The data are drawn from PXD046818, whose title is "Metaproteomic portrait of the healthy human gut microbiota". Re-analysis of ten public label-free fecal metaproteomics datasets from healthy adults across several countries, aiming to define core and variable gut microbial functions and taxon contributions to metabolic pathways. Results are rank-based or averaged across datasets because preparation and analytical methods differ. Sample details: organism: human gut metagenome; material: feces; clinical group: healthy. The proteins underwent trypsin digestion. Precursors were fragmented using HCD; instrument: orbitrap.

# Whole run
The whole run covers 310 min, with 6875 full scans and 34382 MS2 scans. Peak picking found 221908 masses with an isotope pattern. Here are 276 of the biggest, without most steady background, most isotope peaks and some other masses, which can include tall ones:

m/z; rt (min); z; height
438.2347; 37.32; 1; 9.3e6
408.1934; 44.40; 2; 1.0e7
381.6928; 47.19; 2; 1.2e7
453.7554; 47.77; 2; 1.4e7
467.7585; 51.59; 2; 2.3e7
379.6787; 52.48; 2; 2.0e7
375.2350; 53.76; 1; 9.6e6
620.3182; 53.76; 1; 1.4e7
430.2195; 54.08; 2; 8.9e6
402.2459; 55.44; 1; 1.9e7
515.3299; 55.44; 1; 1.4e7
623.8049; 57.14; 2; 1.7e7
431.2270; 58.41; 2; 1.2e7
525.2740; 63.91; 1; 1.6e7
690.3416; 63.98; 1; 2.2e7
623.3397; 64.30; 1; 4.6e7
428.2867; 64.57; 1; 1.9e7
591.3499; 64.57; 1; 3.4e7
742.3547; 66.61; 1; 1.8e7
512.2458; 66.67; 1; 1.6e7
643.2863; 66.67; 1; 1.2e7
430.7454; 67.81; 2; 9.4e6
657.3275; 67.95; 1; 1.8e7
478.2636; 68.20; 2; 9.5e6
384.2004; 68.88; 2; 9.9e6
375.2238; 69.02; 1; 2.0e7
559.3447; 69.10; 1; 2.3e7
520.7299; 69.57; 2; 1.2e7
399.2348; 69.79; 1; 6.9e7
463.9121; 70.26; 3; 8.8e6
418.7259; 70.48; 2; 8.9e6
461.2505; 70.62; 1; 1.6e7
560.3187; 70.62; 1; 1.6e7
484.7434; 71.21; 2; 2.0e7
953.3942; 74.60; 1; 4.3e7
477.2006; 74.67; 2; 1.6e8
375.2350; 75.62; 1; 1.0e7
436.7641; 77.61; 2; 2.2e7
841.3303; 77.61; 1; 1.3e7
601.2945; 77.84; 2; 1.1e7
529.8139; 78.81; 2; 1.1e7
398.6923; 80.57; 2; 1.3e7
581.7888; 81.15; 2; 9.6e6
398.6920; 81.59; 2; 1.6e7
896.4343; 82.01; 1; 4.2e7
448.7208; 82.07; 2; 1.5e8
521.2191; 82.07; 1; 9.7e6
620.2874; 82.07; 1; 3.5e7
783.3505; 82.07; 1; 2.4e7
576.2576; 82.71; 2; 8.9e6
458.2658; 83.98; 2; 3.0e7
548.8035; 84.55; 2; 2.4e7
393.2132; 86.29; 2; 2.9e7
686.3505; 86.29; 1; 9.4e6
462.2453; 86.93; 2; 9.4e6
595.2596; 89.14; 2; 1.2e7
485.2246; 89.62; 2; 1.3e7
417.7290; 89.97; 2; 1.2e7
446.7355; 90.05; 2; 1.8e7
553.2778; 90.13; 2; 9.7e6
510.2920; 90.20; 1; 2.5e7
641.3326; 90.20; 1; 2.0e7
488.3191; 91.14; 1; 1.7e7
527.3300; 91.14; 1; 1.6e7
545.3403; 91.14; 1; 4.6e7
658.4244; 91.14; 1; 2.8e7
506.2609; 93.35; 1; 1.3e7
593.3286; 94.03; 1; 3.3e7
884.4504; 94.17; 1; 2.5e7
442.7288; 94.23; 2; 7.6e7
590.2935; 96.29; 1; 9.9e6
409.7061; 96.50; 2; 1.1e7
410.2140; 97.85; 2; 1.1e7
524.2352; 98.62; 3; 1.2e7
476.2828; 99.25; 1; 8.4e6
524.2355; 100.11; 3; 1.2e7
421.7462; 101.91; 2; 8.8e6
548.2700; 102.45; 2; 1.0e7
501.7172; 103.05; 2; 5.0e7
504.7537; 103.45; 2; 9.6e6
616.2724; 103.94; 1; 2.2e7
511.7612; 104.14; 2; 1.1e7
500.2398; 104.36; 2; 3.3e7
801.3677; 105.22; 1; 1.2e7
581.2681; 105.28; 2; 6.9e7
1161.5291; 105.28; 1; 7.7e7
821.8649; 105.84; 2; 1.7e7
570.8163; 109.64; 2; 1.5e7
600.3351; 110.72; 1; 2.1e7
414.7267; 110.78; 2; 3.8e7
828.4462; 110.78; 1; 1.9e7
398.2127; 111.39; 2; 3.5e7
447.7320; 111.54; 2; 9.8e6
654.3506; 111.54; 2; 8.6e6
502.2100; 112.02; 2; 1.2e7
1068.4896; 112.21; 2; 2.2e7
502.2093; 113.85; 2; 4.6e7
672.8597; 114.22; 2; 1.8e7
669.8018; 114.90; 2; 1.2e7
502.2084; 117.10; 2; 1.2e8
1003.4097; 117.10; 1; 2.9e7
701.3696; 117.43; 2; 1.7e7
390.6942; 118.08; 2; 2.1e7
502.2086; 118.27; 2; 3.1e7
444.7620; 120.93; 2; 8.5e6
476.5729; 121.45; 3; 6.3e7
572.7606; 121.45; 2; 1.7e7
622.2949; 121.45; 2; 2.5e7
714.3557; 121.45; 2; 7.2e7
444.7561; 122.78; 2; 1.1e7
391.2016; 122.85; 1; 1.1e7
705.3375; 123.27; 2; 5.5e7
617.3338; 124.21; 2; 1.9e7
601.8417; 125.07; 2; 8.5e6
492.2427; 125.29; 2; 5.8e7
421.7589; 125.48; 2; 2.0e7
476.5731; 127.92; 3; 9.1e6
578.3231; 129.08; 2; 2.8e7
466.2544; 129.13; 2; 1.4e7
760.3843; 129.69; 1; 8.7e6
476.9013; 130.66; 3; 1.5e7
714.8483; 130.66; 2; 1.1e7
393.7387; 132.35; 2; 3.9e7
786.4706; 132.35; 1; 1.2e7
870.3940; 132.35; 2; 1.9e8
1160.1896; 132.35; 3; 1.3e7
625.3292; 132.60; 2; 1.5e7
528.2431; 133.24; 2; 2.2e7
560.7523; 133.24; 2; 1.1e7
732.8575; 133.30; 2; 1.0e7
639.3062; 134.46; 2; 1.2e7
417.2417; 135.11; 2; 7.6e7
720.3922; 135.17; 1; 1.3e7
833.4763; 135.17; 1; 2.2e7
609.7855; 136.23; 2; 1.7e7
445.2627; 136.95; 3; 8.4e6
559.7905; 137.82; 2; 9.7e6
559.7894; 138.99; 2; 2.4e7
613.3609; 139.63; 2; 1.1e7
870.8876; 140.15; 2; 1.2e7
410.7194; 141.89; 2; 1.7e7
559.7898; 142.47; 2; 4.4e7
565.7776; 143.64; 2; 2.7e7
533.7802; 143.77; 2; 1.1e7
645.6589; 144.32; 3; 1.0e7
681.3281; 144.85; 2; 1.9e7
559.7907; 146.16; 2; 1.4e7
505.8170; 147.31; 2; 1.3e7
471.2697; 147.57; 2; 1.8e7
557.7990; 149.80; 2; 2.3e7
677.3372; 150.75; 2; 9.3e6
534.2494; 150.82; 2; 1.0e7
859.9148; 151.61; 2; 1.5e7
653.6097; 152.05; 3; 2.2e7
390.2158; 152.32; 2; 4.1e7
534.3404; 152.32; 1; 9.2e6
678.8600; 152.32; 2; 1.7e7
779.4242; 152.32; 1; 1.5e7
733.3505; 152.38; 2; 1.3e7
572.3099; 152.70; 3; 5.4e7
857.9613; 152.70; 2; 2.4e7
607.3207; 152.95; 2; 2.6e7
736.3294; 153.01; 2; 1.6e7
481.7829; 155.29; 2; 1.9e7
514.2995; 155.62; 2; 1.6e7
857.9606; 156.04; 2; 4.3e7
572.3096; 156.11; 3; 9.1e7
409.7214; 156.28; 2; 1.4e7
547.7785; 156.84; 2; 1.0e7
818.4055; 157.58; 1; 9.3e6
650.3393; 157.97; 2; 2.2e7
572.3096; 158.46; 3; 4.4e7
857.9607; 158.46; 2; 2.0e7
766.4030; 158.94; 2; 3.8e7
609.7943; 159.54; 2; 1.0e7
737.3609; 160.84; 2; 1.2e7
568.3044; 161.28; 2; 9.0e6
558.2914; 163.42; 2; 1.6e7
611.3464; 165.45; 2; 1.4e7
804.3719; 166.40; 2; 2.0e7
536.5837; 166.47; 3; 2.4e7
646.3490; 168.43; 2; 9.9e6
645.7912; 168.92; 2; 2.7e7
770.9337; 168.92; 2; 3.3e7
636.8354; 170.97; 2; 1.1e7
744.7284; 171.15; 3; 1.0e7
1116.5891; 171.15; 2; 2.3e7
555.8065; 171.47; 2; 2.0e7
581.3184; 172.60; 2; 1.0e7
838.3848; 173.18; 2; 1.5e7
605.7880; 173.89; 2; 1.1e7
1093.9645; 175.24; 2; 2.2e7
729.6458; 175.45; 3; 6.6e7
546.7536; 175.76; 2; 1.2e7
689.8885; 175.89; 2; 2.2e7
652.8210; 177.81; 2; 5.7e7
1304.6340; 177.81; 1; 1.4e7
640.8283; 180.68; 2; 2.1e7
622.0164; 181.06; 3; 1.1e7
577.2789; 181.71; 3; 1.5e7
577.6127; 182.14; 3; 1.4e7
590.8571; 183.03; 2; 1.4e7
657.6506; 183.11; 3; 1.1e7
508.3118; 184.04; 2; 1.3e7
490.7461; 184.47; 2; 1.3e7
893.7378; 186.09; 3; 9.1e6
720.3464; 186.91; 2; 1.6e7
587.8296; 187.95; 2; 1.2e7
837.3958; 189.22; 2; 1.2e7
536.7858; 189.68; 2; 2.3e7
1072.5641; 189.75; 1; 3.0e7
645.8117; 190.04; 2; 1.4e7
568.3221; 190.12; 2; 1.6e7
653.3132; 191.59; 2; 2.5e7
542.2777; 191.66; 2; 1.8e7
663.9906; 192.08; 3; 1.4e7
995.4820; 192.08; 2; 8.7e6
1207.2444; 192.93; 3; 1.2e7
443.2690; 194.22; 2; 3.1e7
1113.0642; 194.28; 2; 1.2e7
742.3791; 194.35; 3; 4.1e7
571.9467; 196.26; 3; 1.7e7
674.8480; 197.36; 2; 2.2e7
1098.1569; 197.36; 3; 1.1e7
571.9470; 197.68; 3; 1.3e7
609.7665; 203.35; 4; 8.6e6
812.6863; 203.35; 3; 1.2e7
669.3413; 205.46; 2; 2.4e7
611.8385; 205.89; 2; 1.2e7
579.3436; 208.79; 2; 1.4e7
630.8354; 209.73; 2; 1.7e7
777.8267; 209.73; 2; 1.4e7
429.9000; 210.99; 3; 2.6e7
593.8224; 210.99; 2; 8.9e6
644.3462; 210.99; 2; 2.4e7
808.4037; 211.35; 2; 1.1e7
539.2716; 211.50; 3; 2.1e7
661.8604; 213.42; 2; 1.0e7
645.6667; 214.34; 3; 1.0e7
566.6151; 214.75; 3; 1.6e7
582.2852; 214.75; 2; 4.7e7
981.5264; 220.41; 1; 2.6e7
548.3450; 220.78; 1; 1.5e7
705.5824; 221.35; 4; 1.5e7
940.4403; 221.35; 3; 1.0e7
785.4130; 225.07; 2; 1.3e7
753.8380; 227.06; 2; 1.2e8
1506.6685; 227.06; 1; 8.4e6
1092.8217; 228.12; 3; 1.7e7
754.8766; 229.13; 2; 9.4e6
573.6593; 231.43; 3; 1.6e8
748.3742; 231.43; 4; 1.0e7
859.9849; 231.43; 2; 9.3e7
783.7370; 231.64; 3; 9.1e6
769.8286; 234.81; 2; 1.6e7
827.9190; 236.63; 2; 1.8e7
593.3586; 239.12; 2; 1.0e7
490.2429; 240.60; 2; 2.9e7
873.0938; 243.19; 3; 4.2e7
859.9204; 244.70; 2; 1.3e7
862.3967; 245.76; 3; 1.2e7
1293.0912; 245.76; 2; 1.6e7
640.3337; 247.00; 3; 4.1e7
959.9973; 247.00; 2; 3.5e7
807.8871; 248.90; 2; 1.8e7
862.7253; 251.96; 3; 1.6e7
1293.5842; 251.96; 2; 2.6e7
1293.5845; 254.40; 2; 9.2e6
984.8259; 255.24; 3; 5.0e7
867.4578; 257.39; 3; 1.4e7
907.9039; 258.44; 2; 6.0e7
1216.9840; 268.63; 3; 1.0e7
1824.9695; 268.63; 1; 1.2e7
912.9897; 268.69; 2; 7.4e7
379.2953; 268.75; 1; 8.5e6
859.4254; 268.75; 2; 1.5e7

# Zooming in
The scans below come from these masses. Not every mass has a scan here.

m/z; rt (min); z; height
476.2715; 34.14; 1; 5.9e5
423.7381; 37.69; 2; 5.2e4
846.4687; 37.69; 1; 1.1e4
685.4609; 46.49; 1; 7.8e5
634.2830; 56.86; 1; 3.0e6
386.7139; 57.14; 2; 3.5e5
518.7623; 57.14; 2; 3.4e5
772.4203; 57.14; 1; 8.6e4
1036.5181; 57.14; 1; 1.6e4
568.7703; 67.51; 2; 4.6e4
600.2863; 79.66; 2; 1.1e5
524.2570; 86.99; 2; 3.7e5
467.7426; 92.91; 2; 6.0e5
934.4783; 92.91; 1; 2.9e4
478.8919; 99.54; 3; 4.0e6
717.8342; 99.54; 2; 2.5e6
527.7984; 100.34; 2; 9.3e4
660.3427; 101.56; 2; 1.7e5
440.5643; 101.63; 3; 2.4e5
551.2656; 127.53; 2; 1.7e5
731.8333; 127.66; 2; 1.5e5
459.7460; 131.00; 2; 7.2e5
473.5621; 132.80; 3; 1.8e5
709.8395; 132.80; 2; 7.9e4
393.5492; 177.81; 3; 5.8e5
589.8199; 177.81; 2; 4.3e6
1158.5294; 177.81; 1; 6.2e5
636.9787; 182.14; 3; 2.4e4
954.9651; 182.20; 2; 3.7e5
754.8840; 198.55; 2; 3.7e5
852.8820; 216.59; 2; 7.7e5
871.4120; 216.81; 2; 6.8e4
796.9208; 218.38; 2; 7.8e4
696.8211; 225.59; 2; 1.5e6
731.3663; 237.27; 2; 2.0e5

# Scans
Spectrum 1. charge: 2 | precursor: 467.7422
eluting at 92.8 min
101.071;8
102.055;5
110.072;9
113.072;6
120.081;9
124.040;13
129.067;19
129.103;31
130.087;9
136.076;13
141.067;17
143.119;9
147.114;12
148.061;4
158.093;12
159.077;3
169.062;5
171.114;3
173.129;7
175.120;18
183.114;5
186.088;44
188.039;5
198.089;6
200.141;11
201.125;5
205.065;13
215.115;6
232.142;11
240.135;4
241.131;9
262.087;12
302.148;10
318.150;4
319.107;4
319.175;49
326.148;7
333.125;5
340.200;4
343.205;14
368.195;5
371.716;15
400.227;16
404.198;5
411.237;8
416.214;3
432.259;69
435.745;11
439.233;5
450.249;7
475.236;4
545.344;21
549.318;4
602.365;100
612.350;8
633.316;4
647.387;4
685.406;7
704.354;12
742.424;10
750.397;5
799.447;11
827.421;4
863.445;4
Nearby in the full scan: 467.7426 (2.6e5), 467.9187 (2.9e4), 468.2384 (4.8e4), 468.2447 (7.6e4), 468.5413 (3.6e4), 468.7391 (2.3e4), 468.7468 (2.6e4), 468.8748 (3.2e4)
Labelled peaks: y1 175.120, y2 232.142, y3 319.175, y4 432.259, y5 545.344, y6 602.365, y9 863.445, b2 129.067, b3 186.088, b4 333.125, y2-NH3 215.115, y3-NH3 302.148, y7-CH4SO 685.406, y8-CH4SO 742.424, y9-CH4SO 799.447, b5-CH4SO 326.148, b6-CH4SO 439.233, a2 101.071, a3 158.093, prec-CH4SO++ 435.745, GL-CO internal 143.119, GL internal 171.114, IS-CO internal 173.129, IS-H2O internal 183.114, IS internal 201.125, GM(+15.99) internal 205.065, GGM(+15.99) internal 262.087, M(+15.99)GL internal 318.150, GGM(+15.99)G internal 319.107
Best candidate: AGGM(+15.99)GLISGR
Reliability: very strong
Competing matches: none found

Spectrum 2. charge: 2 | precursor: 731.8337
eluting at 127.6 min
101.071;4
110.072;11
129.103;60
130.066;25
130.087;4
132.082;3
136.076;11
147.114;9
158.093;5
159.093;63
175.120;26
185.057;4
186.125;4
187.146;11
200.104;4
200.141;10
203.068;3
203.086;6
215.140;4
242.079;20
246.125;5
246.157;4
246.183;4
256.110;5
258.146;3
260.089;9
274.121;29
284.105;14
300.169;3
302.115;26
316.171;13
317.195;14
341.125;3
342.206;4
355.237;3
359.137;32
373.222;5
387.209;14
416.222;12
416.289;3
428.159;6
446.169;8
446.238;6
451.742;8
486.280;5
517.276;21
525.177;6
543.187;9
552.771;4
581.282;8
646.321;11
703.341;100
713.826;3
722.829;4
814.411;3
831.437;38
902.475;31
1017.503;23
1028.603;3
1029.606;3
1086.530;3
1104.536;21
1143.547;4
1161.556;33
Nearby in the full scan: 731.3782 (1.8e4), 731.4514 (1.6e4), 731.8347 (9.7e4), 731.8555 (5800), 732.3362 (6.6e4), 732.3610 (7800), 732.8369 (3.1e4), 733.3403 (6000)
Labelled peaks: y1 175.120, y2 246.157, y3 317.195, y4 446.238, y5 517.276, y6 646.321, y7 703.341, y8 831.437, y8++ 416.222, y9 902.475, y9++ 451.742, y10 1017.503, y11 1104.536, y11++ 552.771, y12 1161.556, y12++ 581.282, b2 302.115, b3 359.137, b4 446.169, y1-NH3 158.093, y3-NH3 300.169, y8-NH3 814.411, y11-H2O 1086.530, y12-H2O 1143.547, b2-H2O 284.105, b3-H2O 341.125, b4-H2O 428.159, b5-H2O 543.187, a2 274.121, prec-H2O++ 722.829, SD-H2O internal 185.057, KG internal 186.125, AK internal 200.141, SD internal 203.068, GSD-H2O internal 242.079, GSD internal 260.089, W immonium 159.093
Best candidate: (+27.99)-SWGSDAKGEAEAAR
Reliability: moderate
Competing matches: S(+27.99)WGSDAKGEAEAAR (very weak)

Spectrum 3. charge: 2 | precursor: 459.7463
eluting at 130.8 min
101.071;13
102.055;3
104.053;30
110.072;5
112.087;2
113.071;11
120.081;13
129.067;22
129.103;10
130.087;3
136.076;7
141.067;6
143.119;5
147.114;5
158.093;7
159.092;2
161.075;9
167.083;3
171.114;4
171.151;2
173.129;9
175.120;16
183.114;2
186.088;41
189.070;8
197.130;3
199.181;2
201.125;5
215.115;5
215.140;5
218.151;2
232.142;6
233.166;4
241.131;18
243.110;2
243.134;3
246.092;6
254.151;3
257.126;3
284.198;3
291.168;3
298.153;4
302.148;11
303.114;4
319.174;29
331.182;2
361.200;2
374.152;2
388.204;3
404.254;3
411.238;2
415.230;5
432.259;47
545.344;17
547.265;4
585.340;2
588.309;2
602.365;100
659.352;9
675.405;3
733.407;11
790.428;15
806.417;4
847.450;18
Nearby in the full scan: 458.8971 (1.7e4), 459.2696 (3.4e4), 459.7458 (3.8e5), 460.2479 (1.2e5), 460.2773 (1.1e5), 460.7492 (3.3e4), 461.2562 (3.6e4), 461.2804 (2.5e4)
Relative to scan 1, the neutral mass is about 15.99 Da lighter. The peaks in common include scan 1's b2, b3, y1, y2, y3, y4, y5 and y6. Shifted by that mass: that scan's y9 to 847.450.
Labelled peaks: y1 175.120, y2 232.142, y3 319.174, y4 432.259, y5 545.344, y6 602.365, y7 733.407, y8 790.428, y9 847.450, b2 129.067, b3 186.088, b5 374.152, y2-NH3 215.115, y3-NH3 302.148, y4-NH3 415.230, y6-NH3 585.340, a2 101.071, a3 158.093, GL-CO internal 143.119, GM-CO internal 161.075, GL internal 171.114, IS-CO internal 173.129, IS-H2O internal 183.114, GM internal 189.070, IS internal 201.125, GGM internal 246.092, GLI internal 284.198, GGMG internal 303.114, M immonium 104.053, R-NH3 immonium 112.087
Best candidate: AGGMGLISGR
Reliability: very strong
Competing matches: none found

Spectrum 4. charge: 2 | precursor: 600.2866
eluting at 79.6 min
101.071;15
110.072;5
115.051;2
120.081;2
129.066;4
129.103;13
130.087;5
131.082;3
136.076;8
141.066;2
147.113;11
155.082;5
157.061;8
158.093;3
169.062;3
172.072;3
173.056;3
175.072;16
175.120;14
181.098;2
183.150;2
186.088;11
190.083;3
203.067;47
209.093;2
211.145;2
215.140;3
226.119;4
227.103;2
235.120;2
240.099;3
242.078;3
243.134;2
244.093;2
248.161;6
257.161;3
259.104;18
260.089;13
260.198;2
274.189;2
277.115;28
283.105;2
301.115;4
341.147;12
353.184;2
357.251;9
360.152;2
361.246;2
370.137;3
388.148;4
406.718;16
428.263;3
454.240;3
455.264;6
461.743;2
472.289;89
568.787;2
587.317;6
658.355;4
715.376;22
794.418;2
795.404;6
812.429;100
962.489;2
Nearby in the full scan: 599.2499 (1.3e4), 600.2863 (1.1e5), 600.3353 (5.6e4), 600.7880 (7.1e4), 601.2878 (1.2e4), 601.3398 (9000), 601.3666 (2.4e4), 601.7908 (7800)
Labelled peaks: y1 175.120, y2 274.189, y4 472.289, y5 587.317, y6 658.355, y7 715.376, y8 812.429, y8++ 406.718, b2 203.067, b3 260.089, b4 388.148, y1-NH3 158.093, y2-NH3 257.161, y4-NH3 455.264, y8-H2O 794.418, y8-NH3 795.404, y9-H2O++ 461.743, b3-H2O 242.078, b4-H2O 370.137, a2 175.072, a4 360.152, GA internal 129.066, PG internal 155.082, DG internal 173.056, GQ internal 186.088, QP internal 226.119, GAD internal 244.093, DGQ internal 301.115, PGAD internal 341.147, Q immonium 101.071
Best candidate: SDGQPGADPTVR
Reliability: very strong
Competing matches: none found

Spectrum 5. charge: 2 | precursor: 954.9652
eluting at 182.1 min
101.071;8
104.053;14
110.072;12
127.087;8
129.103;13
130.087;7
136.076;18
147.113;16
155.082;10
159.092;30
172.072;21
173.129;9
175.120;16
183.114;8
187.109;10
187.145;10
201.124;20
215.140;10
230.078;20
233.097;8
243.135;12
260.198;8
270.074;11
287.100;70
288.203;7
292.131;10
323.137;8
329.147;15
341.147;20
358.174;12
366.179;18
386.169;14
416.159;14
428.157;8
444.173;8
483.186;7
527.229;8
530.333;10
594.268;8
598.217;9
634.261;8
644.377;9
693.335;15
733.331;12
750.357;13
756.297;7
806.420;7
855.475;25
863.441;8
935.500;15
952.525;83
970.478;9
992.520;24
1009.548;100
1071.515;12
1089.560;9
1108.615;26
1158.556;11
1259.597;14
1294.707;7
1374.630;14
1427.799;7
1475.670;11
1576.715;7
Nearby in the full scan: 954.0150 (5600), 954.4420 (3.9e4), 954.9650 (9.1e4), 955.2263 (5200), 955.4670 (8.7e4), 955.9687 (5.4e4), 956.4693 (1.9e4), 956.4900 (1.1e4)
Labelled peaks: y1 147.113, y2 260.198, y5 530.333, y6 644.377, y8 855.475, y9 952.525, y10 1009.548, y11 1108.615, y12 1294.707, b2 172.072, b3 287.100, b4 386.169, y1-H2O 129.103, y1-NH3 130.087, y9-NH3 935.500, y10-NH3 992.520, b3-NH3 270.074, b5-NH3 483.186, b6-NH3 598.217, a4 358.174, GP-CO internal 127.087, GP internal 155.082, ND internal 230.078, NDV internal 329.147, GPPN internal 366.179, NDW internal 416.159, DVND internal 444.173, PPNNNG internal 594.268, W immonium 159.092
Best candidate: GNDVNDWVGPPNNNGVIK
Reliability: very strong
Competing matches: none found

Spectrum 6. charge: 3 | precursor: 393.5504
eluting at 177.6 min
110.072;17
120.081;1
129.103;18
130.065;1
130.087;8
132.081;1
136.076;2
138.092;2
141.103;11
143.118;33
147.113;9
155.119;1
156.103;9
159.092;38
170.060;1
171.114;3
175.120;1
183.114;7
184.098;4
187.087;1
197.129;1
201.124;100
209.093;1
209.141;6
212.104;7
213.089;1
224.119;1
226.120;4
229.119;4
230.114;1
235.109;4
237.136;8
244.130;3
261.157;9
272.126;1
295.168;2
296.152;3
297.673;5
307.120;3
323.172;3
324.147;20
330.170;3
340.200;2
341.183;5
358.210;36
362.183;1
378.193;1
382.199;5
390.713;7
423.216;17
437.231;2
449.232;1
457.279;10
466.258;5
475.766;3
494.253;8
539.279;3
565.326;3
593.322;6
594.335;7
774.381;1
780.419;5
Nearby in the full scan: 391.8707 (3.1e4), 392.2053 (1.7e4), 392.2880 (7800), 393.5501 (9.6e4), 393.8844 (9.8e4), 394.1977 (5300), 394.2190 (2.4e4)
Labelled peaks: y1 147.113, y2 261.157, y3 358.210, y4 457.279, y5 594.335, y5++ 297.673, y6 780.419, y6++ 390.713, y8++ 475.766, b2 229.119, y1-H2O 129.103, y1-NH3 130.087, y2-NH3 244.130, y3-H2O 340.200, y3-NH3 341.183, y6-NH3++ 382.199, a2 201.124, LG-CO internal 143.118, LG internal 171.114, VP internal 197.129, HV-CO internal 209.141, PN internal 212.104, HV internal 237.136, WH-CO internal 296.152, WH internal 324.147, WHV internal 423.216, IWH internal 437.231, GIWH internal 494.253, H immonium 110.072, W immonium 159.092
Best candidate: DLGIWHVPNK
Reliability: very strong
Competing matches: none found

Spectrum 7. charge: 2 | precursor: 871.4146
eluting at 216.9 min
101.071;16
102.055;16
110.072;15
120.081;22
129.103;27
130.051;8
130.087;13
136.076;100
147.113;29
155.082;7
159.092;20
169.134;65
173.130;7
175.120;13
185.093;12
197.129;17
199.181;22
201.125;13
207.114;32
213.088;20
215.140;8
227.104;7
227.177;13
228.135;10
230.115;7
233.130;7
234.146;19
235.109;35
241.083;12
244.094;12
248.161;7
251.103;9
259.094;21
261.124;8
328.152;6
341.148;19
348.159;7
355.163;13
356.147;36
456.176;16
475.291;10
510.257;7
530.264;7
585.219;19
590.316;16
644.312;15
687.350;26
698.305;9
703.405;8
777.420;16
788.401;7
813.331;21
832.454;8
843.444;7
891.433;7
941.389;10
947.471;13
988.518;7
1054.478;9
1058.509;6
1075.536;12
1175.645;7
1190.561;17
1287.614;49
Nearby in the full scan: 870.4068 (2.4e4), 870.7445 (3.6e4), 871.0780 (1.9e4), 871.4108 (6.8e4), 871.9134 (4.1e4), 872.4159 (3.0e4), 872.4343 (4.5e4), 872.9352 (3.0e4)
Labelled peaks: y1 147.113, y2 234.146, y4 475.291, y5 590.316, y6 703.405, y7 832.454, y8 947.471, y9 1075.536, y10 1190.561, y11 1287.614, y11++ 644.312, b1 130.051, b2 259.094, b3 356.147, y1-H2O 129.103, y1-NH3 130.087, y9-NH3 1058.509, b2-H2O 241.083, a1 102.055, a3 328.152, PDQ internal 341.148, PDQD internal 456.176, PDQDE internal 585.219, PDQDEL internal 698.305, Q immonium 101.071
Best candidate: (+27.99)-TEPVPDQDELDQLSK
Reliability: moderate
Competing matches: T(+27.99)EPVPDQDELDQLSK (very weak)

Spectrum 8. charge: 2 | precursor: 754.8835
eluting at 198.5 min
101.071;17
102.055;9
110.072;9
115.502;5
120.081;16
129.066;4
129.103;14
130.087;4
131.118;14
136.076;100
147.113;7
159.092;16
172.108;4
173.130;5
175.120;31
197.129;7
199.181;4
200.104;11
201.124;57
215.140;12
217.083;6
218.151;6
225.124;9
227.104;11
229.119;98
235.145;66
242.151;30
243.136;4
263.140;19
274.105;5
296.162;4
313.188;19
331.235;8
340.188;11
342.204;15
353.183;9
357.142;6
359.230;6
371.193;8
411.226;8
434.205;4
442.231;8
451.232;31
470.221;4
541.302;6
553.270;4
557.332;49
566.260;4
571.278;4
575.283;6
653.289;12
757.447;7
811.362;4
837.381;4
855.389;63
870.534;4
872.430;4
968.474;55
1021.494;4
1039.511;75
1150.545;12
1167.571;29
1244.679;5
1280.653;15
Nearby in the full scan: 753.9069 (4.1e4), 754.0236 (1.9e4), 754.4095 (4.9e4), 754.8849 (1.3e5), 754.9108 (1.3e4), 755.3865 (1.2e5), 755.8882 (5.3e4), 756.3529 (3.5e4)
Labelled peaks: y1 175.120, y3 451.232, y4 566.260, y5 653.289, y7 855.389, y8 968.474, y9 1039.511, y10 1167.571, y11 1280.653, b2 229.119, b3 342.204, b5 541.302, y3-NH3 434.205, y7-H2O 837.381, y9-H2O 1021.494, y10-NH3 1150.545, y10-H2O++ 575.283, a2 201.124, QA-CO internal 172.108, LT-H2O internal 197.129, QA internal 200.104, LT internal 215.140, EL-H2O internal 225.124, LQ internal 242.151, EL internal 243.136, LQA internal 313.188, ELQ-H2O internal 353.183, ELQ internal 371.193, ELQA internal 442.231, Q immonium 101.071, E immonium 102.055, F immonium 120.081
Best candidate: VELQALTTSDFER
Reliability: very strong
Competing matches: none found

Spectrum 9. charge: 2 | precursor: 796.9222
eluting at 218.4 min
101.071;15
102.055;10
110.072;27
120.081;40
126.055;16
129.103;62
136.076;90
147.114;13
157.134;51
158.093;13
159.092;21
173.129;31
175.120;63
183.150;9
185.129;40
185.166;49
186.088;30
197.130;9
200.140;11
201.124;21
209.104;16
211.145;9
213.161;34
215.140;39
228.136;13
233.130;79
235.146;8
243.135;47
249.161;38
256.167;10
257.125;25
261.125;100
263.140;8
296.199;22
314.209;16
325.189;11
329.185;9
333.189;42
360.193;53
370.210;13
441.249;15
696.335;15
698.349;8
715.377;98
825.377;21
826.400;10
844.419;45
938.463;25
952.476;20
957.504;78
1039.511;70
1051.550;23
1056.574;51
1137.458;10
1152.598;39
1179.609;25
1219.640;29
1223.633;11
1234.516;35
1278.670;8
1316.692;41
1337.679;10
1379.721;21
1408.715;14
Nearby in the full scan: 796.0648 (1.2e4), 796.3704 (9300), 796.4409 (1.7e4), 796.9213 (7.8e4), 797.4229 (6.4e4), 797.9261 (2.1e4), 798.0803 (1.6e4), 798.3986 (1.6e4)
Labelled peaks: y1 175.120, y3 333.189, y6 696.335, y7 825.377, y8 938.463, y9 1039.511, y10 1152.598, y11 1223.633, y12 1337.679, y13 1408.715, b2 185.129, b3 256.167, b4 370.210, b5 441.249, y1-NH3 158.093, a2 157.134, ANA internal 257.125, E immonium 102.055, F immonium 120.081
Best candidate: AIANAITLEFTDGTR
Reliability: very strong
Competing matches: none found

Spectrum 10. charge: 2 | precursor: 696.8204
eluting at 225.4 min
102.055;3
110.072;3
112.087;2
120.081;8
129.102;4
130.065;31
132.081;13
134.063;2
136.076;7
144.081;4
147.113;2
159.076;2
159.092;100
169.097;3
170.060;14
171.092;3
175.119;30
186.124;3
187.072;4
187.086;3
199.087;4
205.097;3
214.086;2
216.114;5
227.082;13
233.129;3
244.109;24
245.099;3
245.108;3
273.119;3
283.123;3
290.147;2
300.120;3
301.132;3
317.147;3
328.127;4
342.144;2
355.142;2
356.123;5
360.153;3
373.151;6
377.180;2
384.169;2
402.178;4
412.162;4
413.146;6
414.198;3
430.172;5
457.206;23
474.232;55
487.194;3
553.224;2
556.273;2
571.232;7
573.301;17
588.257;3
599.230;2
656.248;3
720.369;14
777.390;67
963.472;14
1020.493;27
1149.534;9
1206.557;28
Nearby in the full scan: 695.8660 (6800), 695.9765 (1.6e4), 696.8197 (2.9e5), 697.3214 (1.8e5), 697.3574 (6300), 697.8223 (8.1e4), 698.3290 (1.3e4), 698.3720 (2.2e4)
Labelled peaks: y1 175.119, y2 290.147, y3 377.180, y4 474.232, y5 573.301, y6 720.369, y7 777.390, y8 963.472, y9 1020.493, y10 1149.534, y11 1206.557, b2 244.109, b3 373.151, b4 430.172, y2-NH3 273.119, y3-NH3 360.153, y4-NH3 457.206, y5-NH3 556.273, b3-H2O 355.142, b4-H2O 412.162, a2 216.114, a4 402.178, GE-CO internal 159.076, GE internal 187.072, GF internal 205.097, PSD internal 300.120, GWG internal 301.132, E immonium 102.055, R-NH3 immonium 112.087, F immonium 120.081, W immonium 159.092
Best candidate: WGEGWGFVPSDR
Reliability: very strong
Competing matches: none found

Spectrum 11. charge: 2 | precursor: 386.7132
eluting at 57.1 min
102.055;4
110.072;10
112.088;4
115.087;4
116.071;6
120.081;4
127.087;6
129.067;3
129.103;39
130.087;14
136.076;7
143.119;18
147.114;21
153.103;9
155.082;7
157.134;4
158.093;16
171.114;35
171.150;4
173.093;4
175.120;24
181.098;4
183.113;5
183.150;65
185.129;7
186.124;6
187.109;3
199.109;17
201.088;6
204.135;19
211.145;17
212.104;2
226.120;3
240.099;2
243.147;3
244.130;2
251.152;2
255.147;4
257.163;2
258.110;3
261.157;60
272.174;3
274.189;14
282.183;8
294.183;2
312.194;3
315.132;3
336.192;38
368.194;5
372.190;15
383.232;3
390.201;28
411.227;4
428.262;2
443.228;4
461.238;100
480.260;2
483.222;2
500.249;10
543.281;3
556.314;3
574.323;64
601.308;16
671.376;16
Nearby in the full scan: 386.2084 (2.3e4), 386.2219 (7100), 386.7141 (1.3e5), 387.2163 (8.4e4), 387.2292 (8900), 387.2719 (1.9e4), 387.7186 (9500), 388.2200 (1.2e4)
Labelled peaks: y1 147.114, y2 204.135, y3 261.157, y4 390.201, y5 461.238, y6 574.323, y7 671.376, y7++ 336.192, b2 199.109, b3 312.194, b4 383.232, y1-H2O 129.103, y1-NH3 130.087, y2-H2O 186.124, y2-NH3 187.109, y3-H2O 243.147, y3-NH3 244.130, y4-H2O 372.190, y5-H2O 443.228, y6-H2O 556.314, b2-H2O 181.098, b3-H2O 294.183, a2 171.114, IA-CO internal 157.134, AE-CO internal 173.093, PI-CO internal 183.150, IA internal 185.129, AE internal 201.088, PI internal 211.145, AEG-H2O internal 240.099, AEG internal 258.110, PIA internal 282.183, AEGG internal 315.132, PIAE internal 411.227, E immonium 102.055
Best candidate: TPIAEGGK
Reliability: very strong
Competing matches: none found

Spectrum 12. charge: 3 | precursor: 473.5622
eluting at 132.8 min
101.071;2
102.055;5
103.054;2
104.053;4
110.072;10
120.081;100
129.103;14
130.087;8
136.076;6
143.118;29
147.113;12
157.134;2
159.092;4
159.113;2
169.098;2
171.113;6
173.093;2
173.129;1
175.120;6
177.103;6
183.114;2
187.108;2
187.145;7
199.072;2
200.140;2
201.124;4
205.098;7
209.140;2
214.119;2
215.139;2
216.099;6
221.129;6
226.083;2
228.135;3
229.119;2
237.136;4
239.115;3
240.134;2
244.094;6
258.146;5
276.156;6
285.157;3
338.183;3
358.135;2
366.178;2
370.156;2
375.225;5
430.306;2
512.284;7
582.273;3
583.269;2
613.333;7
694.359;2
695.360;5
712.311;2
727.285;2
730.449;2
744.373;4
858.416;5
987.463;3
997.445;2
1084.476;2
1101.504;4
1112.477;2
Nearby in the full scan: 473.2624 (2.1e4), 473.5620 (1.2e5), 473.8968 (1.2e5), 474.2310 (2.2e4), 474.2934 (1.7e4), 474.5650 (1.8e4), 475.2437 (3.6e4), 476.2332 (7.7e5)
Labelled peaks: y1 147.113, y2 276.156, y3 375.225, y4 512.284, y5 613.333, y6 744.373, y7 858.416, y8 987.463, y9 1101.504, b2 205.098, y1-H2O 129.103, y1-NH3 130.087, y2-H2O 258.146, y9-NH3 1084.476, a2 177.103, GI-CO internal 143.118, GI internal 171.113, IN-CO internal 200.140, VE-CO internal 201.124, HV-CO internal 209.140, NE-CO internal 216.099, NE-H2O internal 226.083, IN internal 228.135, VE internal 229.119, HV internal 237.136, TH internal 239.115, NE internal 244.094, GIN internal 285.157, THV internal 338.183, NEN internal 358.135, HVE internal 366.178, MTH internal 370.156, E immonium 102.055, M immonium 104.053, H immonium 110.072, F immonium 120.081
Best candidate: FGINENMTHVEK
Reliability: very strong
Competing matches: none found

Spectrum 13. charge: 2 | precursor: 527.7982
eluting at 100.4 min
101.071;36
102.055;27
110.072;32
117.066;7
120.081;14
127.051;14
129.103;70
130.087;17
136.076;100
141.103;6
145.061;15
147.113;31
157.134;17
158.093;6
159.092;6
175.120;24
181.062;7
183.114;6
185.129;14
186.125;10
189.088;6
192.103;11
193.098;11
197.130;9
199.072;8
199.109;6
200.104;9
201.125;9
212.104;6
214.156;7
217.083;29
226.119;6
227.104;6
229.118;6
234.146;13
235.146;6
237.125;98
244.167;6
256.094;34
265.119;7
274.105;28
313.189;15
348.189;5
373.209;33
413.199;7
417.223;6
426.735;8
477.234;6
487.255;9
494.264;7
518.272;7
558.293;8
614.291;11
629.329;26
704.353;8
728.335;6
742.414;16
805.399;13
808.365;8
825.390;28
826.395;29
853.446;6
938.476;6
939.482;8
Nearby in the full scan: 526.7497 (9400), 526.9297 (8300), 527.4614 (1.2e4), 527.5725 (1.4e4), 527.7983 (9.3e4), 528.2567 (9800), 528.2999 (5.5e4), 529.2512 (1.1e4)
Labelled peaks: y1 147.113, y3 373.209, y4 487.255, y5 558.293, y6 629.329, y7 742.414, b2 185.129, b3 313.189, y1-H2O 129.103, y1-NH3 130.087, y8-NH3 853.446, y8-H2O++ 426.735, a2 157.134, Q immonium 101.071, E immonium 102.055
Best candidate: LAQIAANPEK
Reliability: very strong
Competing matches: none found

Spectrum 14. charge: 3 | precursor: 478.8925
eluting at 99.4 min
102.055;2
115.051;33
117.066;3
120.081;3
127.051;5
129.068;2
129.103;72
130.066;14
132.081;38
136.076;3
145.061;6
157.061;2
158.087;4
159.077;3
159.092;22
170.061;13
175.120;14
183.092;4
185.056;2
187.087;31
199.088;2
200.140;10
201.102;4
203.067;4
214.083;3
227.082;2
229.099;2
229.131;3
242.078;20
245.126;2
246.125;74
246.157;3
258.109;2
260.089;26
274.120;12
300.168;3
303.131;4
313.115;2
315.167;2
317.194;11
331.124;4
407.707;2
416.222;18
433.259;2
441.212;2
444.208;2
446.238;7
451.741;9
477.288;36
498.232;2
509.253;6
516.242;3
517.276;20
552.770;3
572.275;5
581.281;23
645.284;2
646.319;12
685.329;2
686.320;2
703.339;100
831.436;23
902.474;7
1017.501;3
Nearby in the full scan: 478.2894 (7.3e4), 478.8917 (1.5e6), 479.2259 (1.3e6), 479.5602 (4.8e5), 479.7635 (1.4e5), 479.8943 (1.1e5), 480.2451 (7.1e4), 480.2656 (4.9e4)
Labelled peaks: y1 175.120, y2 246.157, y3 317.194, y4 446.238, y5 517.276, y6 646.319, y7 703.339, y8 831.436, y8++ 416.222, y9 902.474, y9++ 451.741, y10 1017.501, y10++ 509.253, y11++ 552.770, y12++ 581.281, b2 274.120, y2-NH3 229.131, y3-NH3 300.168, y7-H2O 685.329, y7-NH3 686.320, y8-NH3++ 407.707, y12-H2O++ 572.275, a2 246.125, GS-CO internal 117.066, GS-H2O internal 127.051, GS internal 145.061, SD-H2O internal 185.056, AK internal 200.140, SD internal 203.067, GSD-H2O internal 242.078, GEA internal 258.109, GSD internal 260.089, DAK internal 315.167, GSDA internal 331.124, E immonium 102.055, W immonium 159.092
Best candidate: SWGSDAKGEAEAAR
Reliability: very strong
Competing matches: none found

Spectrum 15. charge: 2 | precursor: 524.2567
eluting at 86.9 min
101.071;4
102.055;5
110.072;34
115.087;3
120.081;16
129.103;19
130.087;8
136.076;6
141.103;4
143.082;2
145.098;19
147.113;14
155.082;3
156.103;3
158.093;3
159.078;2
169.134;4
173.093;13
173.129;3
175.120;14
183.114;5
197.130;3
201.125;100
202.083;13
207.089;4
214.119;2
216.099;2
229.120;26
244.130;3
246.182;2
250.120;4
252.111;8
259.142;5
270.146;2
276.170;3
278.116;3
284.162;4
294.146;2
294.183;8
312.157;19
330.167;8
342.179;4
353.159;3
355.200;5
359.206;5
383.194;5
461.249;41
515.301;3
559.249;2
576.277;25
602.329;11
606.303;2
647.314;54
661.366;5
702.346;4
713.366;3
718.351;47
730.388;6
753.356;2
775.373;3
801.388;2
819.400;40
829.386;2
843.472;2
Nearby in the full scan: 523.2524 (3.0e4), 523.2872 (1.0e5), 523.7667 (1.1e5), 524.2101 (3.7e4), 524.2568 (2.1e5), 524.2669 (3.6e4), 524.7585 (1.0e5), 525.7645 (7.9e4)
Labelled peaks: y1 175.120, y2 276.170, y4 461.249, y5 576.277, y6 647.314, y7 718.351, y8 819.400, b2 229.120, b3 330.167, y1-NH3 158.093, y2-NH3 259.142, y5-NH3 559.249, y8-H2O 801.388, b3-H2O 312.157, b4-H2O 383.194, a2 201.125, AA-CO internal 115.087, AA internal 143.082, TA-CO internal 145.098, TA-H2O internal 155.082, TA internal 173.093, TAA internal 244.130, Q immonium 101.071
Best candidate: DLTAADGQTR
Reliability: very strong
Competing matches: none found

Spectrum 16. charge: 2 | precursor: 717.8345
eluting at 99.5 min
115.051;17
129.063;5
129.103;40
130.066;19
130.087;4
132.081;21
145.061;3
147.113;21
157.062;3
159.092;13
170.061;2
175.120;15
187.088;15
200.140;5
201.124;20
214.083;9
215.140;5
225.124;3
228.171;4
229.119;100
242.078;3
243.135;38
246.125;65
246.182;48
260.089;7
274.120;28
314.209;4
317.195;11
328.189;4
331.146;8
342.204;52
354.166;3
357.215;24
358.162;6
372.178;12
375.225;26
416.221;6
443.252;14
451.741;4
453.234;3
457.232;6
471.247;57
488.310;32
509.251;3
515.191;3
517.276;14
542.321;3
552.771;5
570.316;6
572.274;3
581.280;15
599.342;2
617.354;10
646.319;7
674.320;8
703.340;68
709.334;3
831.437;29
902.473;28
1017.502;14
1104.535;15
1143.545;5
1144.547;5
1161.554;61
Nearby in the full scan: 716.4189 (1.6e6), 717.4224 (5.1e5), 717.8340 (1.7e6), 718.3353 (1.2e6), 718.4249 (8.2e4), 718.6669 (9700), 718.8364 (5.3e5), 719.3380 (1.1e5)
The same neutral mass as scan 14, at another charge and at about the same time. Recurring here: scan 14's y8, y8++, y9, y9++, y10, y10++, y11++ and y12++.
Labelled peaks: y1 175.120, y3 317.195, y5 517.276, y6 646.319, y7 703.340, y8 831.437, y8++ 416.221, y9 902.473, y9++ 451.741, y10 1017.502, y10++ 509.251, y11 1104.535, y11++ 552.771, y12 1161.554, y12++ 581.280, y13++ 674.320, b2 274.120, y12-H2O 1143.545, y12-H2O++ 572.274, b5-H2O 515.191, a2 246.125, GSD-H2O internal 242.078, GSD internal 260.089, W immonium 159.092, y12-H2O iso1 1144.547
Best candidate: SWGSDAKGEAEAAR
Reliability: very strong
Competing matches: none found

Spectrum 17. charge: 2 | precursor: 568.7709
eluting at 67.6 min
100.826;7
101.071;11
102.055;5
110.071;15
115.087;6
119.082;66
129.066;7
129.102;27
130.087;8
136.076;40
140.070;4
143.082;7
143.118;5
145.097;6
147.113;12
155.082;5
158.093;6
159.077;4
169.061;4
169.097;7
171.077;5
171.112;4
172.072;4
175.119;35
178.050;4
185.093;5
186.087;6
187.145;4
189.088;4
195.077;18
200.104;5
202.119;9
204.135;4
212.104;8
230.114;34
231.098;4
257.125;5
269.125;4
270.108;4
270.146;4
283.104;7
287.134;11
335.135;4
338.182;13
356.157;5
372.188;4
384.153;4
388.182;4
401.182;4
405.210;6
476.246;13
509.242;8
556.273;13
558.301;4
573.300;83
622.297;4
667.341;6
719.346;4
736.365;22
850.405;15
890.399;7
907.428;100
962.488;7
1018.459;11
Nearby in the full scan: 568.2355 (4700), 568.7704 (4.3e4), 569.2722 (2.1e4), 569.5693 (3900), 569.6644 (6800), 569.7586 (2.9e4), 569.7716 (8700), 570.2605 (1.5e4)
Labelled peaks: y1 175.119, y3 405.210, y4 476.246, y5 573.300, y6 736.365, y7 850.405, y8 907.428, b2 230.114, b3 287.134, b4 401.182, y1-NH3 158.093, y3-NH3 388.182, y5-NH3 556.273, y8-NH3 890.399, y9-NH3 1018.459, y9-H2O++ 509.242, b2-H2O 212.104, b3-H2O 269.125, b3-NH3 270.108, b4-NH3 384.153, a2 202.119, PA internal 169.097, GN internal 172.072, QG internal 186.087, TE internal 231.098, PAT internal 270.146, GNY internal 335.135, Q immonium 101.071, E immonium 102.055, Y immonium 136.076
Best candidate: TQGNYPATER
Reliability: very strong
Competing matches: none found

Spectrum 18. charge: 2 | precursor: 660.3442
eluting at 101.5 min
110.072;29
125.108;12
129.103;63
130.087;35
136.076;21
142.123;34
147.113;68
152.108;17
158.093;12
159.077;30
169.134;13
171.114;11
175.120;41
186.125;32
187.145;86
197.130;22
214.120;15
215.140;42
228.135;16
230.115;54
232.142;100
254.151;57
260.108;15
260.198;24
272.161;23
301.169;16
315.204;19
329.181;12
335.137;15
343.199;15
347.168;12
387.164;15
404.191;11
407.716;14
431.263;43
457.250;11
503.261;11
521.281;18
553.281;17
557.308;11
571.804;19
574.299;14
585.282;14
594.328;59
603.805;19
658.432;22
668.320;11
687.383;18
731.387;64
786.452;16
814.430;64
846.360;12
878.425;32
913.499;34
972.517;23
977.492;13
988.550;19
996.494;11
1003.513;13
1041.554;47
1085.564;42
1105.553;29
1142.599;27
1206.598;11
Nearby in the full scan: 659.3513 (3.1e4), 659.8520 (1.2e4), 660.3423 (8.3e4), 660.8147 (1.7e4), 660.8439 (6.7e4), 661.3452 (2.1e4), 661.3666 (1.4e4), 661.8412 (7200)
Labelled peaks: y1 147.113, y2 260.198, y4 431.263, y5 594.328, y6 731.387, y7 878.425, y8 977.492, y10 1105.553, y10++ 553.281, y11 1206.598, y11++ 603.805, b2 215.140, b3 272.161, b4 343.199, y1-H2O 129.103, y1-NH3 130.087, y7-CH4SO 814.430, y8-CH4SO 913.499, y10-CH4SO 1041.554, y10-CH4SO++ 521.281, y11-CH4SO 1142.599, y11-CH4SO++ 571.804, b2-H2O 197.130, b3-H2O 254.151, b10-CH4SO 996.494, a2 187.145, a4 315.204, TG internal 159.077, AV internal 171.114, NL internal 228.135, TGA internal 230.115, TGAV internal 329.181, YGN internal 335.137, H immonium 110.072, Y immonium 136.076
Best candidate: LTGAVM(+15.99)HYGNLK
Reliability: very strong
Competing matches: none found

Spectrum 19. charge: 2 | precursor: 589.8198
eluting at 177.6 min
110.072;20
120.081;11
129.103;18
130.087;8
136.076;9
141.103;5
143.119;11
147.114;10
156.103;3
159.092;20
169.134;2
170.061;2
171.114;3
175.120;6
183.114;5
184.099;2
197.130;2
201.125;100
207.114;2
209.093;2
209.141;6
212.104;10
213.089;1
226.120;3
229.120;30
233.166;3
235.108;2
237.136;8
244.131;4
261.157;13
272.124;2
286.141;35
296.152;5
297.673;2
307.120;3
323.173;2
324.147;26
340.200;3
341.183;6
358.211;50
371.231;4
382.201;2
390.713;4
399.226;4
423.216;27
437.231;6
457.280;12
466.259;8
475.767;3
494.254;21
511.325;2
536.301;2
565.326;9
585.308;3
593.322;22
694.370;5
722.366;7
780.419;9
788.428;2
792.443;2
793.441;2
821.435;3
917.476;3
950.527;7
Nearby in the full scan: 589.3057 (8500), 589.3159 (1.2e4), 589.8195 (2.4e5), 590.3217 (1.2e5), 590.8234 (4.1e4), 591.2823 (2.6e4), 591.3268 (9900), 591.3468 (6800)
The same neutral mass as scan 6, at another charge and at about the same time. Recurring here: scan 6's y1, y2, y3, y4, y5++, y6, y6++ and y8++.
Labelled peaks: y1 147.114, y2 261.157, y3 358.211, y4 457.280, y5++ 297.673, y6 780.419, y6++ 390.713, y8 950.527, y8++ 475.767, b2 229.120, b3 286.141, b4 399.226, b5 585.308, b6 722.366, b7 821.435, y1-H2O 129.103, y1-NH3 130.087, y2-NH3 244.131, y3-H2O 340.200, y3-NH3 341.183, y6-NH3++ 382.201, a2 201.125, a4 371.231, a6 694.370, a7 793.441, LG-CO internal 143.119, VP-CO internal 169.134, LG internal 171.114, VP internal 197.130, HV-CO internal 209.141, PN internal 212.104, HV internal 237.136, WH-CO internal 296.152, WH internal 324.147, WHV internal 423.216, IWH internal 437.231, GIWH internal 494.254, IWHV internal 536.301, H immonium 110.072, W immonium 159.092
Best candidate: DLGIWHVPNK
Reliability: very strong
Competing matches: none found

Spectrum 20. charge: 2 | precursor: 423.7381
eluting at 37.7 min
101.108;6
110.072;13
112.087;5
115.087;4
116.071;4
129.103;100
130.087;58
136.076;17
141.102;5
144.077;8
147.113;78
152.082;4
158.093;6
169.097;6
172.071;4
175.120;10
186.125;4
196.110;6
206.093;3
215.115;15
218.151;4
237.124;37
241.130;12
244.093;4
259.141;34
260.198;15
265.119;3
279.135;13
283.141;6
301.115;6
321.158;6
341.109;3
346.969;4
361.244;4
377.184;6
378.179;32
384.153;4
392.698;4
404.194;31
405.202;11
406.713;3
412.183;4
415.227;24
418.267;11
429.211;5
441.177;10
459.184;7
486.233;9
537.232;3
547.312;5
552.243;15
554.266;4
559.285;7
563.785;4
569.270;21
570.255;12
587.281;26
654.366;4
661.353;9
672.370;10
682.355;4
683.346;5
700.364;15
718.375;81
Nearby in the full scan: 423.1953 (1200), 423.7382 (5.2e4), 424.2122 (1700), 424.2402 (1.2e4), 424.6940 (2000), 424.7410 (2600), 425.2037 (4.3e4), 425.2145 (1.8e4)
Labelled peaks: y1 147.113, y2 260.198, y3 361.244, y4 418.267, y5 547.312, y6 661.353, y7 718.375, b2 186.125, b4 429.211, b5 486.233, b6 587.281, b7 700.364, y1-H2O 129.103, y1-NH3 130.087, b2-NH3 169.097, b3-NH3 283.141, b4-NH3 412.183, b6-H2O 569.270, b6-NH3 570.255, b7-H2O 682.355, a1 101.108, a6 559.285, a7 672.370, prec-NH3++ 415.227, GN-CO internal 144.077, GN internal 172.071, NE internal 244.093, GNE internal 301.115
Best candidate: KGNEGTIK
Reliability: very strong
Competing matches: none found

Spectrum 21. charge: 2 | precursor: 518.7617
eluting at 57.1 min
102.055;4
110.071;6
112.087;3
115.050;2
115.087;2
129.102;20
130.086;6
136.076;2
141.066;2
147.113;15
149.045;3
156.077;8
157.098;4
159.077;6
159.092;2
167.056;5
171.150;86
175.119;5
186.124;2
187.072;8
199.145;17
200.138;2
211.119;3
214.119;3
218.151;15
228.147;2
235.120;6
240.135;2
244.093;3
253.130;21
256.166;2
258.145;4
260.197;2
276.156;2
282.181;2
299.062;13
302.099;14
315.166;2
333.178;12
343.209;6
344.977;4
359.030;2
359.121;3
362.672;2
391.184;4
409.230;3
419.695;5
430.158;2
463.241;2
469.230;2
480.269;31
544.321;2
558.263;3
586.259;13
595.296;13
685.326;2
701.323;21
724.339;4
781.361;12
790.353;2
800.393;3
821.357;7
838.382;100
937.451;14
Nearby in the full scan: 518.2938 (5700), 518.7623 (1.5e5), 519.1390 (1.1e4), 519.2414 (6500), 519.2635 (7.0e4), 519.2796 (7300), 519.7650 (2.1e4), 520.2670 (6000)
Labelled peaks: y1 156.077, y2 253.130, y3 409.230, y4 480.269, y5 595.296, y6 724.339, y6++ 362.672, y7 781.361, y7++ 391.184, y8 838.382, y8++ 419.695, y9 937.451, y9++ 469.230, b2 199.145, b3 256.166, y2-H2O 235.120, y4-NH3 463.241, y8-NH3 821.357, a2 171.150, GG internal 115.050, VG-CO internal 129.102, VG internal 157.098, GE-CO internal 159.077, GE internal 187.072, VGG internal 214.119, AR internal 228.147, GGE internal 244.093, GED internal 302.099, GGED internal 359.121, E immonium 102.055, H immonium 110.071, R-NH3 immonium 112.087
Best candidate: VVGGEDARPH
Reliability: very strong
Competing matches: none found

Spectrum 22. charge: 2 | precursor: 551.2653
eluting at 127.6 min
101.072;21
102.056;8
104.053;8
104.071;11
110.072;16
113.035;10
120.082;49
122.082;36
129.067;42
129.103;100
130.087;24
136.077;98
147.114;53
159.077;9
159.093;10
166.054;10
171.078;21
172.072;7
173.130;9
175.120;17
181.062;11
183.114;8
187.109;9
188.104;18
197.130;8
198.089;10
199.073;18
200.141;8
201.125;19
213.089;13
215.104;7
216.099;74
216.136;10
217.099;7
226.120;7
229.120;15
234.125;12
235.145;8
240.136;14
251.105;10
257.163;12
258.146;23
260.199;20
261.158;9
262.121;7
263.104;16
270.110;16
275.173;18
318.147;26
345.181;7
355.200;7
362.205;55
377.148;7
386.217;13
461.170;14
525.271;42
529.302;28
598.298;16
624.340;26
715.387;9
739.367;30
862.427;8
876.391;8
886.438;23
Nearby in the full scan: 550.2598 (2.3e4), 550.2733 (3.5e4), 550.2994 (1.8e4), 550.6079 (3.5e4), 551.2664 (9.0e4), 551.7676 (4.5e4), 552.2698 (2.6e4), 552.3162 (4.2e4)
Labelled peaks: y1 147.114, y2 275.173, y3 362.205, y4 525.271, y5 624.340, y6 739.367, y7 886.438, b2 216.099, y1-H2O 129.103, y1-NH3 130.087, y2-H2O 257.163, y2-NH3 258.146, y3-NH3 345.181, b2-H2O 198.089, b2-NH3 199.073, b4-NH3 461.170, a2 188.104, DV-CO internal 187.109, DV internal 215.104, NF-CO internal 234.125, YS internal 251.105, NF internal 262.121, FD internal 263.104, NFD internal 377.148, Q immonium 101.072, F immonium 120.082, Y immonium 136.077
Best candidate: TNFDVYSQK
Reliability: very strong
Competing matches: none found

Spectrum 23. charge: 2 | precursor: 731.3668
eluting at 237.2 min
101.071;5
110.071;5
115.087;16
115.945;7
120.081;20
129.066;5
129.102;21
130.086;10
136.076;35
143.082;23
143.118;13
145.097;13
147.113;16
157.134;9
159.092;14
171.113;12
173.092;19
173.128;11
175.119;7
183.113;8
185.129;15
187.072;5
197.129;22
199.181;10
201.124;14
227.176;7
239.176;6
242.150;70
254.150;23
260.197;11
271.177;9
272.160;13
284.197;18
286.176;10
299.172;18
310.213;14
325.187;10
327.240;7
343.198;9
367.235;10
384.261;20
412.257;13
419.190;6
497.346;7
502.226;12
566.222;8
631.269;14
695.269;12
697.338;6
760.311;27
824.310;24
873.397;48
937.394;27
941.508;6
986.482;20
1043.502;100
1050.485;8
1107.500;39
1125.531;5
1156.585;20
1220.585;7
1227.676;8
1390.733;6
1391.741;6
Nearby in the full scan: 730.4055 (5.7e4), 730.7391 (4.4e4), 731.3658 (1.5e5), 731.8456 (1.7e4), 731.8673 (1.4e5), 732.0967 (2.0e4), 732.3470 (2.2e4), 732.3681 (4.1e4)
Labelled peaks: y3 419.190, y4 566.222, y5 695.269, y6 824.310, y7 937.394, y8 1050.485, y9 1107.500, y10 1220.585, b2 129.066, b3 242.150, b5 412.257, y4-CH4SO 502.226, y5-CH4SO 631.269, y6-CH4SO 760.311, y7-CH4SO 873.397, y8-CH4SO 986.482, y9-CH4SO 1043.502, y10-CH4SO 1156.585, a2 101.071, a5 384.261, GLL internal 284.197
Best candidate: AGLLGLLEEM(+15.99)RDE
Reliability: weak
Competing matches: AGLLGILEEM(+15.99)RDE (weak)

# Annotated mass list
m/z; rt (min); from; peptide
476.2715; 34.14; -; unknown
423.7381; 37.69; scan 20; KGNEGTIK
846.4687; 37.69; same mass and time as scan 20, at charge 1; KGNEGTIK
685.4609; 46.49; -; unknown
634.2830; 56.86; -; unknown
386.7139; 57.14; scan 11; TPIAEGGK
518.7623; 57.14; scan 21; VVGGEDARPH
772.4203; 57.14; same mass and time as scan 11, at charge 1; TPIAEGGK
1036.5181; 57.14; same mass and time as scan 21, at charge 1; VVGGEDARPH
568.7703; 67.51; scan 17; TQGNYPATER
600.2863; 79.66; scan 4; SDGQPGADPTVR
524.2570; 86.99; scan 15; DLTAADGQTR
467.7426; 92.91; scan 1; AGGM(+15.99)GLISGR
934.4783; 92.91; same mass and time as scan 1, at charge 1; AGGM(+15.99)GLISGR
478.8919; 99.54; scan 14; SWGSDAKGEAEAAR
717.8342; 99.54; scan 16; SWGSDAKGEAEAAR
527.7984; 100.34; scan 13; LAQIAANPEK
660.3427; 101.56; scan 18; LTGAVM(+15.99)HYGNLK
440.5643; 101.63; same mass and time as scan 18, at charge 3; LTGAVM(+15.99)HYGNLK
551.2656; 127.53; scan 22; TNFDVYSQK
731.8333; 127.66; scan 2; (+27.99)-SWGSDAKGEAEAAR (site uncertain)
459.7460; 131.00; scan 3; AGGMGLISGR
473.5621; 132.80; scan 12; FGINENMTHVEK
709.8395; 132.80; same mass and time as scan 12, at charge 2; FGINENMTHVEK
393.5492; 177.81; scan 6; DLGIWHVPNK
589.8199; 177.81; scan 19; DLGIWHVPNK
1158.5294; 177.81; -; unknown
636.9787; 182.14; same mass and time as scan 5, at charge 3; GNDVNDWVGPPNNNGVIK
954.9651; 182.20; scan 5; GNDVNDWVGPPNNNGVIK
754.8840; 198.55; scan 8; VELQALTTSDFER
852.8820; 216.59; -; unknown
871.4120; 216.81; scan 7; (+27.99)-TEPVPDQDELDQLSK (site uncertain)
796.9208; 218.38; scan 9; AIANAITLEFTDGTR
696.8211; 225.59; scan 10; WGEGWGFVPSDR
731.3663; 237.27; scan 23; AGLLGLLEEM(+15.99)RDE (I or L uncertain)